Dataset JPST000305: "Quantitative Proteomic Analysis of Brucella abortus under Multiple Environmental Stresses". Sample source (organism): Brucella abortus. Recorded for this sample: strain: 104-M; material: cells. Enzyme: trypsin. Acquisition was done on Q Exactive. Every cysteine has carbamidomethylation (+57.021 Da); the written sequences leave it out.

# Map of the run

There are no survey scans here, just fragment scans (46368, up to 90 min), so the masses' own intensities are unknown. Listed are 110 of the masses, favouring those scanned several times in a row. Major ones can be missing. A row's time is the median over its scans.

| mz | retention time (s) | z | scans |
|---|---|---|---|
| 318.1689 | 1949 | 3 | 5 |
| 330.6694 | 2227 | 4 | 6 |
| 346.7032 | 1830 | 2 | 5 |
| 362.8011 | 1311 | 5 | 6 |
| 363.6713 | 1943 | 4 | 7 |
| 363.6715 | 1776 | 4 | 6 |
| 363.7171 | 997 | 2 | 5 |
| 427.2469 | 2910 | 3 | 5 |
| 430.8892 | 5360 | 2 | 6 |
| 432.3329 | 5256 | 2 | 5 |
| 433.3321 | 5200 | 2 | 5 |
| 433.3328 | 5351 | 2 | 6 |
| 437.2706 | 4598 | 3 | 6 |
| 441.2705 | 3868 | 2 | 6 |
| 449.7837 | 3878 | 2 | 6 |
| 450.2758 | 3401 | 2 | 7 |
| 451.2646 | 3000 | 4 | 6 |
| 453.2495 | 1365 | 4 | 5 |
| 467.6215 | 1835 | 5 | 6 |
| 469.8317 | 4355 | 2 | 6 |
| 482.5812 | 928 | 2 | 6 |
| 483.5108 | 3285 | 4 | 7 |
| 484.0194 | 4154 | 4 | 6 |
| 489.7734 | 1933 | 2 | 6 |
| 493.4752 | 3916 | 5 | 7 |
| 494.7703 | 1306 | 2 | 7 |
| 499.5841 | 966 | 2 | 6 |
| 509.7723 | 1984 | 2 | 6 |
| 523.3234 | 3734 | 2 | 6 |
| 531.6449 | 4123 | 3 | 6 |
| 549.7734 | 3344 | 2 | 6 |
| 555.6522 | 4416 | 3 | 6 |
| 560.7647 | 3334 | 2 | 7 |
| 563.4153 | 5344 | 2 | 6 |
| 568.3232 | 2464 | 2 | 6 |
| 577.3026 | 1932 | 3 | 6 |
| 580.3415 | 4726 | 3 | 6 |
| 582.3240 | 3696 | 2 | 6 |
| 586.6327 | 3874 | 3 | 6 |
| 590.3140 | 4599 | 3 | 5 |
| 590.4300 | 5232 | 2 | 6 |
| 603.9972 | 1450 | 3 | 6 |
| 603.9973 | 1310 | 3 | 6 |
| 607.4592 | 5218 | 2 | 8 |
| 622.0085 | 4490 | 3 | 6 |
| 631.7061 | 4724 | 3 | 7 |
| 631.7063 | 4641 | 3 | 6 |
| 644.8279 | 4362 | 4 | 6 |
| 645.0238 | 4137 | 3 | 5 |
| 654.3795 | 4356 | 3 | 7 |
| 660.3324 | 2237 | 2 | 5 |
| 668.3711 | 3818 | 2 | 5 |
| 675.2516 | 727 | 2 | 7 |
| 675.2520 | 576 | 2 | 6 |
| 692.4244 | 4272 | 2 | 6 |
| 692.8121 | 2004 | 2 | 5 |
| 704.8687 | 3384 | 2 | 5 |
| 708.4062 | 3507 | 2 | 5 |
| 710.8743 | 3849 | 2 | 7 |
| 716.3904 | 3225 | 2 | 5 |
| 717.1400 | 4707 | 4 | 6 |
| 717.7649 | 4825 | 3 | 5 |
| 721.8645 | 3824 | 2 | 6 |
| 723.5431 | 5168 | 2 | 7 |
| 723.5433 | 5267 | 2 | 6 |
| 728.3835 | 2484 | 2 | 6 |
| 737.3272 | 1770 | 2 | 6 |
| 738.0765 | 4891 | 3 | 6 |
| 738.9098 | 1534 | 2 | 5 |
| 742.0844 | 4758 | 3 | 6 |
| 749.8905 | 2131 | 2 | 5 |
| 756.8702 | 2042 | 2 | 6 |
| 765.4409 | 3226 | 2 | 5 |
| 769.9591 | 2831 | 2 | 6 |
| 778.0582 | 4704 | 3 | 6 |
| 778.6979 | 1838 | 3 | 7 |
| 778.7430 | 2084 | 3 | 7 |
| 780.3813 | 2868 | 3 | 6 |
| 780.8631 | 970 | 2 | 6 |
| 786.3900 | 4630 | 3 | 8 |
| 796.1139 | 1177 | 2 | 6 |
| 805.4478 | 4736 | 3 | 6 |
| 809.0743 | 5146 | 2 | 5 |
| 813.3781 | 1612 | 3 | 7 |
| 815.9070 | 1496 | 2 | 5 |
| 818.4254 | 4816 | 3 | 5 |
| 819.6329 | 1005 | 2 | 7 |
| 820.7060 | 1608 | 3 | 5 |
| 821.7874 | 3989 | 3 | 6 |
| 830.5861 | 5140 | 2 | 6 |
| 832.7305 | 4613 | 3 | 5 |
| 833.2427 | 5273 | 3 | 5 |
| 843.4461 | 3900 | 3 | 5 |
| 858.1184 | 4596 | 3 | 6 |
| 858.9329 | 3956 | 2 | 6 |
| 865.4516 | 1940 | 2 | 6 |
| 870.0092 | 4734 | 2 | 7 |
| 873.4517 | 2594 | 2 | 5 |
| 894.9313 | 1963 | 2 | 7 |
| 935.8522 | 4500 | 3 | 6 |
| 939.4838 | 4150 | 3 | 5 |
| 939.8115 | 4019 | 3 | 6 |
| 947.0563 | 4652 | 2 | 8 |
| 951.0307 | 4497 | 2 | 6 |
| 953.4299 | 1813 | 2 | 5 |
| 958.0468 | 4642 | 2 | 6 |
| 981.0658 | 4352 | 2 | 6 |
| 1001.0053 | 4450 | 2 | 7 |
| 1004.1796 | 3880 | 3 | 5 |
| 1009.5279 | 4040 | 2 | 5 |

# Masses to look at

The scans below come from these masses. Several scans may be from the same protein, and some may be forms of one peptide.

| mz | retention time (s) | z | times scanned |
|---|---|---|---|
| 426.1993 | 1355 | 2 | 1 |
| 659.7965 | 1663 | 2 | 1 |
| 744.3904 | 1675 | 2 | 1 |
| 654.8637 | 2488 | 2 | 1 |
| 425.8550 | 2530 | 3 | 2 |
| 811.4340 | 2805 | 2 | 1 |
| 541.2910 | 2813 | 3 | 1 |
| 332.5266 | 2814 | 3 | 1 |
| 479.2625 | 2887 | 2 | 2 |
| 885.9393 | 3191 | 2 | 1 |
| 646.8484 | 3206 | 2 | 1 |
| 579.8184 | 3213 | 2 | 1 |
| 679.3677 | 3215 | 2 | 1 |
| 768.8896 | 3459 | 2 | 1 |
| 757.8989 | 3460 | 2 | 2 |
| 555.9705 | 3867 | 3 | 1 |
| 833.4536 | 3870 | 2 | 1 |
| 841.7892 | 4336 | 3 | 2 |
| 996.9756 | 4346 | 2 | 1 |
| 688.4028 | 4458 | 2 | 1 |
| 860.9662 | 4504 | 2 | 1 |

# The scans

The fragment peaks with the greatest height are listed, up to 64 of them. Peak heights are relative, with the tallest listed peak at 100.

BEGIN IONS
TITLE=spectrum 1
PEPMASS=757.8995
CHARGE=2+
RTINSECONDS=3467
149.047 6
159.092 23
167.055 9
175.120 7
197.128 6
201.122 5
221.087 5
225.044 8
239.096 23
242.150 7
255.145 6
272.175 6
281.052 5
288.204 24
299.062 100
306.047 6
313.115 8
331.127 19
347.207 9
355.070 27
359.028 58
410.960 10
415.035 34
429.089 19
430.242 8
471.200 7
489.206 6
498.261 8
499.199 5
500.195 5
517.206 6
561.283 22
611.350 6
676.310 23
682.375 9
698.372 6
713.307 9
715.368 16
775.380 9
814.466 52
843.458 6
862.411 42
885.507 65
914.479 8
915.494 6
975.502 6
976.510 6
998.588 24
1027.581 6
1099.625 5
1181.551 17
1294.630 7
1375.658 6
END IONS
Peptide: ESNWIAPDATLIGK, 90%
From: Ferripyochelin-binding protein, hypothetical (BruAb1_1263, Q57CN3)
Annotated peaks: {"885.507": "y9", "814.466": "y8", "998.588": "y10", "159.092": "imm(W)", "331.127": "b3", "1181.551": "b11-NH3", "498.261": "int(PDATL)", "313.115": "b3-H2O", "1294.630": "b12-NH3", "517.206": "b4", "499.199": "b4-H2O"}

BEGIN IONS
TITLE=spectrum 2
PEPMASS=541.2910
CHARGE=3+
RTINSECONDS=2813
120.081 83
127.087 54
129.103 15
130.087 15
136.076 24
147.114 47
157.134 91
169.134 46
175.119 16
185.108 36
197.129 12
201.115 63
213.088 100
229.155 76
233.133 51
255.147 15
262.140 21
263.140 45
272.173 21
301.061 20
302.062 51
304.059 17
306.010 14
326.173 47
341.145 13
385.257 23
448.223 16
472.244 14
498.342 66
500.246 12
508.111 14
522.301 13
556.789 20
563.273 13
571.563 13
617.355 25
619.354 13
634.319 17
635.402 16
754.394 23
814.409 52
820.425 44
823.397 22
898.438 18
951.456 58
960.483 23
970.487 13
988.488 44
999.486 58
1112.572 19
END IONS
Peptide: AIPDILTSGNHGAIDK, 90%
From: tRNA (guanine-N(1)-)-methyltransferase (trmD, Q57AY4)
Annotated peaks: {"157.134": "a2", "999.486": "y10", "147.114": "y1", "262.140": "y2", "556.789": "y11^2", "1112.572": "y11", "898.438": "y9", "129.103": "y1-H2O", "130.087": "y1-NH3", "500.246": "y10^2"}
Probable second peptide in the scan: EGLRPGSGFSHLLPR, charge 3, m/z 541.63; its peaks: y1 175.119, y2 272.173, y3 385.257, y4 498.342, y5 635.402, b10 988.488

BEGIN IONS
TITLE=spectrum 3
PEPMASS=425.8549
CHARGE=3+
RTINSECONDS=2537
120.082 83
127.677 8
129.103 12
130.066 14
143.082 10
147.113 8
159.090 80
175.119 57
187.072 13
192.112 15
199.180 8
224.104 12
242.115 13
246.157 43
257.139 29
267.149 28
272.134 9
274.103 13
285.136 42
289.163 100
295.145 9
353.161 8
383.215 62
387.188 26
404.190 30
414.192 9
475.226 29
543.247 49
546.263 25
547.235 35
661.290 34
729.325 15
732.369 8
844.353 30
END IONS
Peptide: HFFDWCHAR, 99%
From: 6-carboxy-5,6,7,8-tetrahydropterin synthase (BruAb1_1949, Q57AT1)
Annotated peaks: {"120.082": "imm(F)", "159.090": "imm(W)", "383.215": "y3", "175.119": "y1", "543.247": "y4", "246.157": "y2", "285.136": "b2", "547.235": "b4", "844.353": "y6", "257.139": "a2", "267.149": "int(FF-CO)", "192.112": "y3^2", "729.325": "y5", "414.192": "b3-H2O", "295.145": "int(FF)"}

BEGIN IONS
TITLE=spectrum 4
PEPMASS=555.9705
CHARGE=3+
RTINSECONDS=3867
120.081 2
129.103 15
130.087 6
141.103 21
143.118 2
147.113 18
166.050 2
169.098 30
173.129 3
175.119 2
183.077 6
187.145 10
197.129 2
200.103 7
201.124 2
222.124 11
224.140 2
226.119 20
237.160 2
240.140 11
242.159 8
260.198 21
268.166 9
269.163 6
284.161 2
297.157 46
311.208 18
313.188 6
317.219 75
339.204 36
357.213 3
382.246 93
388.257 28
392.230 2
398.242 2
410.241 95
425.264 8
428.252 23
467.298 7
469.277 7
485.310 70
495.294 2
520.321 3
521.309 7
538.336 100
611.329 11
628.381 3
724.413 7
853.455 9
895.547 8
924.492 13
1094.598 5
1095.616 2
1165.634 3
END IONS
Peptide: AQTSIAGLAEIADHLR, 90%
From: Peptidoglycan-binding protein (BruAb2_0410, Q578U5)
Annotated peaks: {"924.492": "y8", "611.329": "y5", "853.455": "y7", "425.264": "y3", "724.413": "y6", "200.103": "b2", "183.077": "b2-NH3", "1094.598": "y10", "1165.634": "y11", "175.119": "y1"}

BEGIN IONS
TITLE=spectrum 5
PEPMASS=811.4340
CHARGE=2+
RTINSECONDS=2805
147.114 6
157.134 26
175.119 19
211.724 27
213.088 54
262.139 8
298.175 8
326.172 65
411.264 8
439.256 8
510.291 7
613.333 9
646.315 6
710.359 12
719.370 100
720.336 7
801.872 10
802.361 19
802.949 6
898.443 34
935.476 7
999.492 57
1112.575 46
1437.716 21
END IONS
The same neutral mass as scan 2, at another charge and at about the same time. Shared peaks include scan 2's y1, y2, y9, y10 and y11.
Peptide: AIPDILTSGNHGAIDK, 90%
From: tRNA (guanine-N(1)-)-methyltransferase (trmD, Q57AY4)
Annotated peaks: {"719.370": "y14^2", "326.172": "int(IPD)", "999.492": "y10", "213.088": "int(PD)", "1112.575": "y11", "898.443": "y9", "157.134": "a2", "1437.716": "y14", "710.359": "y14-H2O^2", "613.333": "y12^2", "262.139": "y2", "439.256": "int(IPDI)", "510.291": "b5", "147.114": "y1"}

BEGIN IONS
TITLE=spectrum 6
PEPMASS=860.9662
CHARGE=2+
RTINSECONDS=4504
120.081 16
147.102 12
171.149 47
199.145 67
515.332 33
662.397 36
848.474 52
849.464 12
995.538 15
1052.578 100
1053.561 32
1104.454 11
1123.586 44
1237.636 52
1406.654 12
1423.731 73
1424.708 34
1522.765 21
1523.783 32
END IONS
Peptide: VVVGENAGFWFGAVLR, 99%
From: Ferripyochelin-binding protein, hypothetical (BruAb1_1263, Q57CN3)
Annotated peaks: {"1052.578": "y9", "1423.731": "y13", "199.145": "b2", "848.474": "y7", "1237.636": "y11", "171.149": "a2", "1123.586": "y10", "662.397": "y6", "515.332": "y5", "1522.765": "y14", "120.081": "imm(F)", "995.538": "y8"}

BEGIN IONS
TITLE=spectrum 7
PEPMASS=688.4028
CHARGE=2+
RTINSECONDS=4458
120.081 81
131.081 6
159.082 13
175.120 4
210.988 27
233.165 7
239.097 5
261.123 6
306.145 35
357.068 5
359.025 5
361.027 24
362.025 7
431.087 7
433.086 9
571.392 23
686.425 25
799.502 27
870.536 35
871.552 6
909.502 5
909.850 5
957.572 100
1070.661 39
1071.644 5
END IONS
Peptide: SAFLSALDLAIVR, 99%
From: UPF0178 protein BruAb1_1955 (BruAb1_1955, Q57AS5)
Annotated peaks: {"957.572": "y9", "120.081": "imm(F)", "1070.661": "y10", "306.145": "b3", "870.536": "y8", "799.502": "y7", "686.425": "y6", "571.392": "y5", "131.081": "a2", "175.120": "y1"}

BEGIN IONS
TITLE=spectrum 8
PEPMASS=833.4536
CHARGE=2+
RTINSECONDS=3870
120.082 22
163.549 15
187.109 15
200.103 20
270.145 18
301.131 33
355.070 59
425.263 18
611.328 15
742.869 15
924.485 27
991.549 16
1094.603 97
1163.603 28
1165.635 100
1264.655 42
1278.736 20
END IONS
Same neutral mass as scan 4, in a different charge state and at about the same time. Recurring here: that scan's b2, y3, y5, y8, y10 and y11.
Peptide: AQTSIAGLAEIADHLR, 90%
From: Peptidoglycan-binding protein (BruAb2_0410, Q578U5)
Annotated peaks: {"1165.635": "y11", "1094.603": "y10", "924.485": "y8", "200.103": "b2", "1278.736": "y12", "425.263": "y3", "611.328": "y5"}

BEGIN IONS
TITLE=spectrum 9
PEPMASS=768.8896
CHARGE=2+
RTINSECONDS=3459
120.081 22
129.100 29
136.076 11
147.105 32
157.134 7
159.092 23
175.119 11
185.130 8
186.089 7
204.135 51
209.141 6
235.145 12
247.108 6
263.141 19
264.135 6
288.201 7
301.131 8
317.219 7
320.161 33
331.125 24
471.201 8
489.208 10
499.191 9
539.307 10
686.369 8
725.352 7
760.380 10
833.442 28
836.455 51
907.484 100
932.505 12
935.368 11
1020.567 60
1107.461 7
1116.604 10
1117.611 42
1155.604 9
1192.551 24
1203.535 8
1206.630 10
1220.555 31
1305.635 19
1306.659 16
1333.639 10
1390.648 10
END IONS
Compared with scan 1, this peptide measures about 21.98 Da heavier. Shared peaks include scan 1's b3. Shifted by that mass: that scan's y8 to 836.455, y9 to 907.484, y10 to 1020.567.
Peptide: ESNWIAPDATLIGK plus a sodium ion in place of a proton (+21.982 Da), site not determined, 90%
From: Ferripyochelin-binding protein, hypothetical (BruAb1_1263, Q57CN3)
Annotated peaks: {"907.484": "y9", "1020.567": "y10", "836.455": "y8", "204.135": "y2", "1220.555": "b11", "129.100": "y1-H2O", "331.125": "b3", "1192.551": "a11", "159.092": "imm(W)", "1305.635": "a12", "935.368": "b8", "760.380": "parent-NH3^2", "1390.648": "b13", "1206.630": "y11", "1333.639": "b12", "499.191": "b4-H2O", "301.131": "int(NW)", "1203.535": "b11-NH3", "185.130": "int(IA)", "317.219": "y3", "1107.461": "b10", "157.134": "int(IA-CO)"}

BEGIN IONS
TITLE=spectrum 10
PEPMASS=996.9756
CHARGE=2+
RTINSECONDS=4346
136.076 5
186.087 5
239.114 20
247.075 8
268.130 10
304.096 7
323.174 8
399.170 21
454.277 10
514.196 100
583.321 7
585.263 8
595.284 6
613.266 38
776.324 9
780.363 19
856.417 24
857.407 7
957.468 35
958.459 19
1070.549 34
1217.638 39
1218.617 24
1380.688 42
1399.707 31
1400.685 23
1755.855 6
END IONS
Peptide: not identified

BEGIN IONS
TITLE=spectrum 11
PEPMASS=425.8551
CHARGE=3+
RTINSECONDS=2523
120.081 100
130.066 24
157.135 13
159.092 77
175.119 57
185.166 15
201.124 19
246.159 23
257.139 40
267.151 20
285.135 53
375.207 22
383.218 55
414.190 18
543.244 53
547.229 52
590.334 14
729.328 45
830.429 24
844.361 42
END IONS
The same precursor as scan 3 and at about the same time. Recurring here: scan 3's b2, b4, y1, y2, y3, y4, y5 and y6.
Peptide: HFFDWCHAR, 99%
From: 6-carboxy-5,6,7,8-tetrahydropterin synthase (BruAb1_1949, Q57AT1)
Annotated peaks: {"120.081": "imm(F)", "159.092": "imm(W)", "175.119": "y1", "383.218": "y3", "285.135": "b2", "543.244": "y4", "547.229": "b4", "729.328": "y5", "844.361": "y6", "257.139": "a2", "246.159": "y2", "414.190": "b3-H2O"}

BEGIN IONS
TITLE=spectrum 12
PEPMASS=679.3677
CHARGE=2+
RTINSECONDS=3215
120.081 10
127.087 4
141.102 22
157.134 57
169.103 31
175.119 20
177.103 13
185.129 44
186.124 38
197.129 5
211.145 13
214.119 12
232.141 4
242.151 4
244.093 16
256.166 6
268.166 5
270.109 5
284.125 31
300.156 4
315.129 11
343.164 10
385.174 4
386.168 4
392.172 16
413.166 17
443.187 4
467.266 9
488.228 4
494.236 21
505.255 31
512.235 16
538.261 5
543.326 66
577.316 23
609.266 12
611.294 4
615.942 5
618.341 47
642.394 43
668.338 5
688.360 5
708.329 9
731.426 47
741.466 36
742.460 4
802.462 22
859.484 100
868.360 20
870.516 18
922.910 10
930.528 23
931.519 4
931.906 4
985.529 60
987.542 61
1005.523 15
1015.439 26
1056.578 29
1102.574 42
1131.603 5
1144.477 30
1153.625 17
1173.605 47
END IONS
Peptide: ALADGAGAIILCGR, 99%
From: tRNA (guanine-N(1)-)-methyltransferase (trmD, Q57AY4)
Annotated peaks: {"859.484": "y8", "987.542": "y10", "157.134": "a2", "618.341": "y5", "1173.605": "y12", "731.426": "y6", "185.129": "b2", "1102.574": "y11", "505.255": "y4", "930.528": "y9", "802.462": "y7", "175.119": "y1", "244.093": "int(ADG)", "392.172": "y3", "315.129": "int(ADGA)", "256.166": "b3", "538.261": "b7-H2O", "242.151": "int(GAI)", "300.156": "int(LAD)", "488.228": "y4-NH3", "232.141": "y2"}
Probable second peptide in the scan: NVEFCVDGFDR, charge 2, m/z 679.30; its peaks: b2 214.119, b3 343.164, y4 494.236, y5 609.266, y6 708.329, y7 868.360, y8 1015.439, y9 1144.477

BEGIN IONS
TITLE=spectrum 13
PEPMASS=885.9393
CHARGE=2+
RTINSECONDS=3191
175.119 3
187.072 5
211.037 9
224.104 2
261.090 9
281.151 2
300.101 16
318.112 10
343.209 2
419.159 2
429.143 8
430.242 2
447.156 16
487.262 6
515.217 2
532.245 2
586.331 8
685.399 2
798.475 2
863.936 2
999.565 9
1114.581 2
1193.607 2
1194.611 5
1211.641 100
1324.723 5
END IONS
Peptide: EGMEIPDNSLVVGSPAR, 99%
From: Ferripyochelin-binding protein, hypothetical (BruAb1_1263, Q57CN3)
Annotated peaks: {"1211.641": "y12", "300.101": "b3-H2O", "447.156": "b4", "318.112": "b3", "999.565": "y10", "261.090": "int(ME)", "429.143": "b4-H2O", "586.331": "y6", "487.262": "y5", "1324.723": "y13", "187.072": "b2", "1194.611": "y12-NH3", "175.119": "y1", "685.399": "y7", "1114.581": "y11", "798.475": "y8", "343.209": "y3", "430.242": "y4", "419.159": "a4"}

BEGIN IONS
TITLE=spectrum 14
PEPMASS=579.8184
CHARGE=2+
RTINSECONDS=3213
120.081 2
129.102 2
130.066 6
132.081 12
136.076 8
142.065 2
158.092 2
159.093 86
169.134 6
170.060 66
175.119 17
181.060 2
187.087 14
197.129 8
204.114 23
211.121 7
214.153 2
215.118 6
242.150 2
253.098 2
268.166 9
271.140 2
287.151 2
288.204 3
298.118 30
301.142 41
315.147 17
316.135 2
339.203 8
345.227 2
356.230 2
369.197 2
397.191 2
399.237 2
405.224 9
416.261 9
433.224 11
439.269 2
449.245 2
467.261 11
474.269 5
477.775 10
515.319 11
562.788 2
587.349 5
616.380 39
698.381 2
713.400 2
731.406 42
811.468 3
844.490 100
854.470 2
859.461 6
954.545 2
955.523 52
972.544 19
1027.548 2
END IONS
Peptide: WQLDTVQIR, 99%
From: tRNA (guanine-N(1)-)-methyltransferase (trmD, Q57AY4)
Annotated peaks: {"844.490": "y7", "159.093": "imm(W)", "955.523": "y8-NH3", "731.406": "y6", "616.380": "y5", "298.118": "b2-NH3", "972.544": "y8", "315.147": "b2", "175.119": "y1", "477.775": "y8-H2O^2", "416.261": "y3", "288.204": "y2", "399.237": "y3-NH3", "242.150": "int(QL)", "158.092": "y1-NH3", "214.153": "int(QL-CO)", "287.151": "a2", "713.400": "y6-H2O", "954.545": "y8-H2O"}

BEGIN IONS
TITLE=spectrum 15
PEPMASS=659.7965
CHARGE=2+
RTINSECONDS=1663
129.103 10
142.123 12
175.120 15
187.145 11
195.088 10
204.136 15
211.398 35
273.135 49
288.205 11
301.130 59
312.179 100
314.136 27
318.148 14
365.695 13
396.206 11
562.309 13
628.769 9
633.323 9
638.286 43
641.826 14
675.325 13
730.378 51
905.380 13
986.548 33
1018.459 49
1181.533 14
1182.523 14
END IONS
Peptide: HYIDDTFDHR, 99%
From: 6-carboxy-5,6,7,8-tetrahydropterin synthase (BruAb1_1949, Q57AT1)
Annotated peaks: {"312.179": "y2", "301.130": "b2", "1018.459": "y8", "273.135": "a2", "175.120": "y1", "1181.533": "y9", "675.325": "y5", "905.380": "y7", "396.206": "b3-H2O"}

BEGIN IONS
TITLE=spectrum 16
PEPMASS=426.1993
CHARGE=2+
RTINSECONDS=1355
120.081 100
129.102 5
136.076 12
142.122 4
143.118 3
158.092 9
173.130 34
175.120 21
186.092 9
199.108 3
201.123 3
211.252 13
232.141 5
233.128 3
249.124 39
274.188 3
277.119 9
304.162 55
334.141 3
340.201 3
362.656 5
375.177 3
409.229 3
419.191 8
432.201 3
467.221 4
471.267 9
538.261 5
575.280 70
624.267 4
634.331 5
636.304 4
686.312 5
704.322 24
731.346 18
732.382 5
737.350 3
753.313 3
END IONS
Peptide: FEGVDER, 99%
From: tRNA (guanine-N(1)-)-methyltransferase (trmD, Q57AY4)
Annotated peaks: {"120.081": "imm(F)", "575.280": "y5", "304.162": "y2", "249.124": "a2", "704.322": "y6", "175.120": "y1", "158.092": "y1-NH3", "277.119": "b2", "419.191": "y3", "686.312": "y6-H2O", "334.141": "b3"}

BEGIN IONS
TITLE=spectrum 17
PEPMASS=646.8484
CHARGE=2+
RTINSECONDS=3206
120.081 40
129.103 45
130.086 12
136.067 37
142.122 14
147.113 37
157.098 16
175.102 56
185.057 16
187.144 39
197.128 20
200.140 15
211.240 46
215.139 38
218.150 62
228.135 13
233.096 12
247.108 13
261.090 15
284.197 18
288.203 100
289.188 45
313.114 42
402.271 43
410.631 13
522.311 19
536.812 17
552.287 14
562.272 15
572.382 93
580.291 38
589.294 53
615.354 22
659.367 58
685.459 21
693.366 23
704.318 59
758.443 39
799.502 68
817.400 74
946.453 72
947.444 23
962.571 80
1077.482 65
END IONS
Peptide: DSQYNLGILAAK, 99%
From: Peptidoglycan-binding protein (BruAb2_0410, Q578U5)
Annotated peaks: {"572.382": "y6", "962.571": "y9", "799.502": "y8", "218.150": "y2", "129.103": "y1-H2O", "289.188": "y3", "402.271": "y4", "313.114": "b3-H2O", "147.113": "y1", "685.459": "y7", "284.197": "int(LGI)", "185.057": "b2-H2O", "200.140": "y2-H2O", "130.086": "y1-NH3"}

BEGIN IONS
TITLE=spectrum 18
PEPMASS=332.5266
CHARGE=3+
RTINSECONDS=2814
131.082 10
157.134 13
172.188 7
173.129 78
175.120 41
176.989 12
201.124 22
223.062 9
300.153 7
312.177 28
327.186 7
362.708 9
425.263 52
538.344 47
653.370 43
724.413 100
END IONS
Peptide: ASIADILHR, 99%
From: Peptidoglycan-binding protein (BruAb2_0410, Q578U5)
Annotated peaks: {"724.413": "y6", "173.129": "int(SI-CO)", "425.263": "y3", "538.344": "y4", "653.370": "y5", "175.120": "y1", "312.177": "y2", "201.124": "int(SI)", "131.082": "a2", "362.708": "y6^2", "300.153": "int(IAD)", "327.186": "y5^2"}

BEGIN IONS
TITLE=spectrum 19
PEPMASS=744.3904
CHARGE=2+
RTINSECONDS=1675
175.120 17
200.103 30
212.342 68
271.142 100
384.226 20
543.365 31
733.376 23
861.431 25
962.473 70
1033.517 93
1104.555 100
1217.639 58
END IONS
Peptide: AAQLAATQSEQIEK, 90%
From: Peptidoglycan-binding protein (BruAb2_0410, Q578U5)
Annotated peaks: {"271.142": "b3", "1104.555": "y10", "1033.517": "y9", "962.473": "y8", "1217.639": "y11", "200.103": "int(AQ)", "861.431": "y7", "733.376": "y6", "384.226": "b4"}

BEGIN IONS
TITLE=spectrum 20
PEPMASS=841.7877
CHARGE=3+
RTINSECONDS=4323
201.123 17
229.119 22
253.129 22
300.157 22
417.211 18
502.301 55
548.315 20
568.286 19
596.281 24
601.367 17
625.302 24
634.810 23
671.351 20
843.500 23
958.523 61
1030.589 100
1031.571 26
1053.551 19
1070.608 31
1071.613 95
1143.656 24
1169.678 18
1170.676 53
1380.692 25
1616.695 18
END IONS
Peptide: AILHGCTIGENTLIGMGAIVLNGAK, 60% or anything else, 40%
From: Ferripyochelin-binding protein, hypothetical (BruAb1_1263, Q57CN3), if the peptide is right
Annotated peaks: {"502.301": "y5", "1380.692": "b13", "1143.656": "y12", "625.302": "b12-H2O^2", "300.157": "int(IGE)", "201.123": "y2-NH3", "601.367": "y6"}

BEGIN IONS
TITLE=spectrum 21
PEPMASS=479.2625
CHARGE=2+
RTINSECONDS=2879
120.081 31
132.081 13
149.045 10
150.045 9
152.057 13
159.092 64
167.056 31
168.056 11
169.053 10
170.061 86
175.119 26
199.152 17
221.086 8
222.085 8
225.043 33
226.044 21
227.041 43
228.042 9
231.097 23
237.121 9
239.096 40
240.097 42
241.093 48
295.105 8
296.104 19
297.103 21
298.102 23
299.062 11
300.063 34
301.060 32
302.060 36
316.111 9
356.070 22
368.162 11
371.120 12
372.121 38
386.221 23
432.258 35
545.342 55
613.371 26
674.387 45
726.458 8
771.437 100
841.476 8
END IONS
Peptide: WPEISAVR, 99%
From: 6-carboxy-5,6,7,8-tetrahydropterin synthase (BruAb1_1949, Q57AT1)
Annotated peaks: {"771.437": "y7", "159.092": "imm(W)", "545.342": "y5", "674.387": "y6", "432.258": "y4", "175.119": "y1", "386.221": "y7^2"}

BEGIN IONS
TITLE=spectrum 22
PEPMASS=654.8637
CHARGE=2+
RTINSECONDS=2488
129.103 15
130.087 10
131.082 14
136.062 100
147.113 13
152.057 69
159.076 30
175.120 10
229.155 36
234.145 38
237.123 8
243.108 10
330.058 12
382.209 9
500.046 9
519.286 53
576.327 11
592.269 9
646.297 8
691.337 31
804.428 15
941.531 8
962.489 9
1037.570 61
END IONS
Peptide: SALPDHIEVISK, 90%
From: Glycosyl transferase, group 2 family protein (BruAb2_0105, Q579X9)
Annotated peaks: {"1037.570": "y9", "519.286": "y9^2", "234.145": "y2", "691.337": "int(PDHIEV)", "159.076": "b2", "129.103": "y1-H2O", "131.082": "a2", "147.113": "y1", "130.087": "y1-NH3", "592.269": "int(PDHIE)", "962.489": "b9"}

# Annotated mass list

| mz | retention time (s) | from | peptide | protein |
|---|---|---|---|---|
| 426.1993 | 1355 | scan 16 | FEGVDER | trmD |
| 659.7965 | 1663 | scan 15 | HYIDDTFDHR | 6-carboxy-5,6,7,8-tetrahydropterin synthase (Q57AT1) |
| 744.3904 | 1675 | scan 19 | AAQLAATQSEQIEK | Peptidoglycan-binding protein (Q578U5) |
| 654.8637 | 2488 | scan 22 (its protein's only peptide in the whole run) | SALPDHIEVISK | Glycosyl transferase, group 2 family protein (Q579X9) (rests on one peptide) |
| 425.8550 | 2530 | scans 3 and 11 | HFFDWCHAR | 6-carboxy-5,6,7,8-tetrahydropterin synthase (Q57AT1) |
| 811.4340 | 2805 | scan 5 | AIPDILTSGNHGAIDK | trmD |
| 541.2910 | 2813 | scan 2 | AIPDILTSGNHGAIDK | trmD |
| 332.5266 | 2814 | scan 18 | ASIADILHR | Peptidoglycan-binding protein (Q578U5) |
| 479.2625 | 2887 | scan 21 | WPEISAVR | 6-carboxy-5,6,7,8-tetrahydropterin synthase (Q57AT1) |
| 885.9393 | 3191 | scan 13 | EGMEIPDNSLVVGSPAR | Ferripyochelin-binding protein, hypothetical (Q57CN3) |
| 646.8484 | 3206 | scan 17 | DSQYNLGILAAK | Peptidoglycan-binding protein (Q578U5) |
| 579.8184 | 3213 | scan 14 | WQLDTVQIR | trmD |
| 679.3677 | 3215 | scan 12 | ALADGAGAIILCGR | trmD |
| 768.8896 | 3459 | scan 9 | ESNWIAPDATLIGK and a sodium ion in place of a proton (+21.982 Da), position not fixed by the fragments | Ferripyochelin-binding protein, hypothetical (Q57CN3) |
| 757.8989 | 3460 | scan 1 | ESNWIAPDATLIGK | Ferripyochelin-binding protein, hypothetical (Q57CN3) |
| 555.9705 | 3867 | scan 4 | AQTSIAGLAEIADHLR | Peptidoglycan-binding protein (Q578U5) |
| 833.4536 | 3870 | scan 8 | AQTSIAGLAEIADHLR | Peptidoglycan-binding protein (Q578U5) |
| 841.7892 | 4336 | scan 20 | AILHGCTIGENTLIGMGAIVLNGAK (uncertain) | Ferripyochelin-binding protein, hypothetical (Q57CN3), if the peptide is right |
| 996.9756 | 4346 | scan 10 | unknown | - |
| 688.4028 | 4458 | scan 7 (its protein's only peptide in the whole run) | SAFLSALDLAIVR | BruAb1_1955 (rests on one peptide) |
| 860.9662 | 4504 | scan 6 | VVVGENAGFWFGAVLR | Ferripyochelin-binding protein, hypothetical (Q57CN3) |

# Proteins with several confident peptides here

- Scans 1, 6, 9 and 13: 3 peptides of Ferripyochelin-binding protein, hypothetical (BruAb1_1263, Q57CN3). These scans cover residues 17-46 and 125-141 of its 175 residues. Scan 20 may belong here too.
- Scans 2, 5, 12, 14 and 16: 4 peptides of tRNA (guanine-N(1)-)-methyltransferase (trmD, Q57AY4). These scans cover residues 42-50, 108-128 and 198-213 of its 244 residues.
- Scans 3, 11, 15 and 21: 3 peptides of 6-carboxy-5,6,7,8-tetrahydropterin synthase (BruAb1_1949, Q57AT1). These scans cover residues 61-70 and 89-105 of its 121 residues.
- Scans 4, 8, 17, 18 and 19: 4 peptides of Peptidoglycan-binding protein (BruAb2_0410, Q578U5). These scans cover residues 33-48, 516-529, 540-548 and 758-769 of its 913 residues.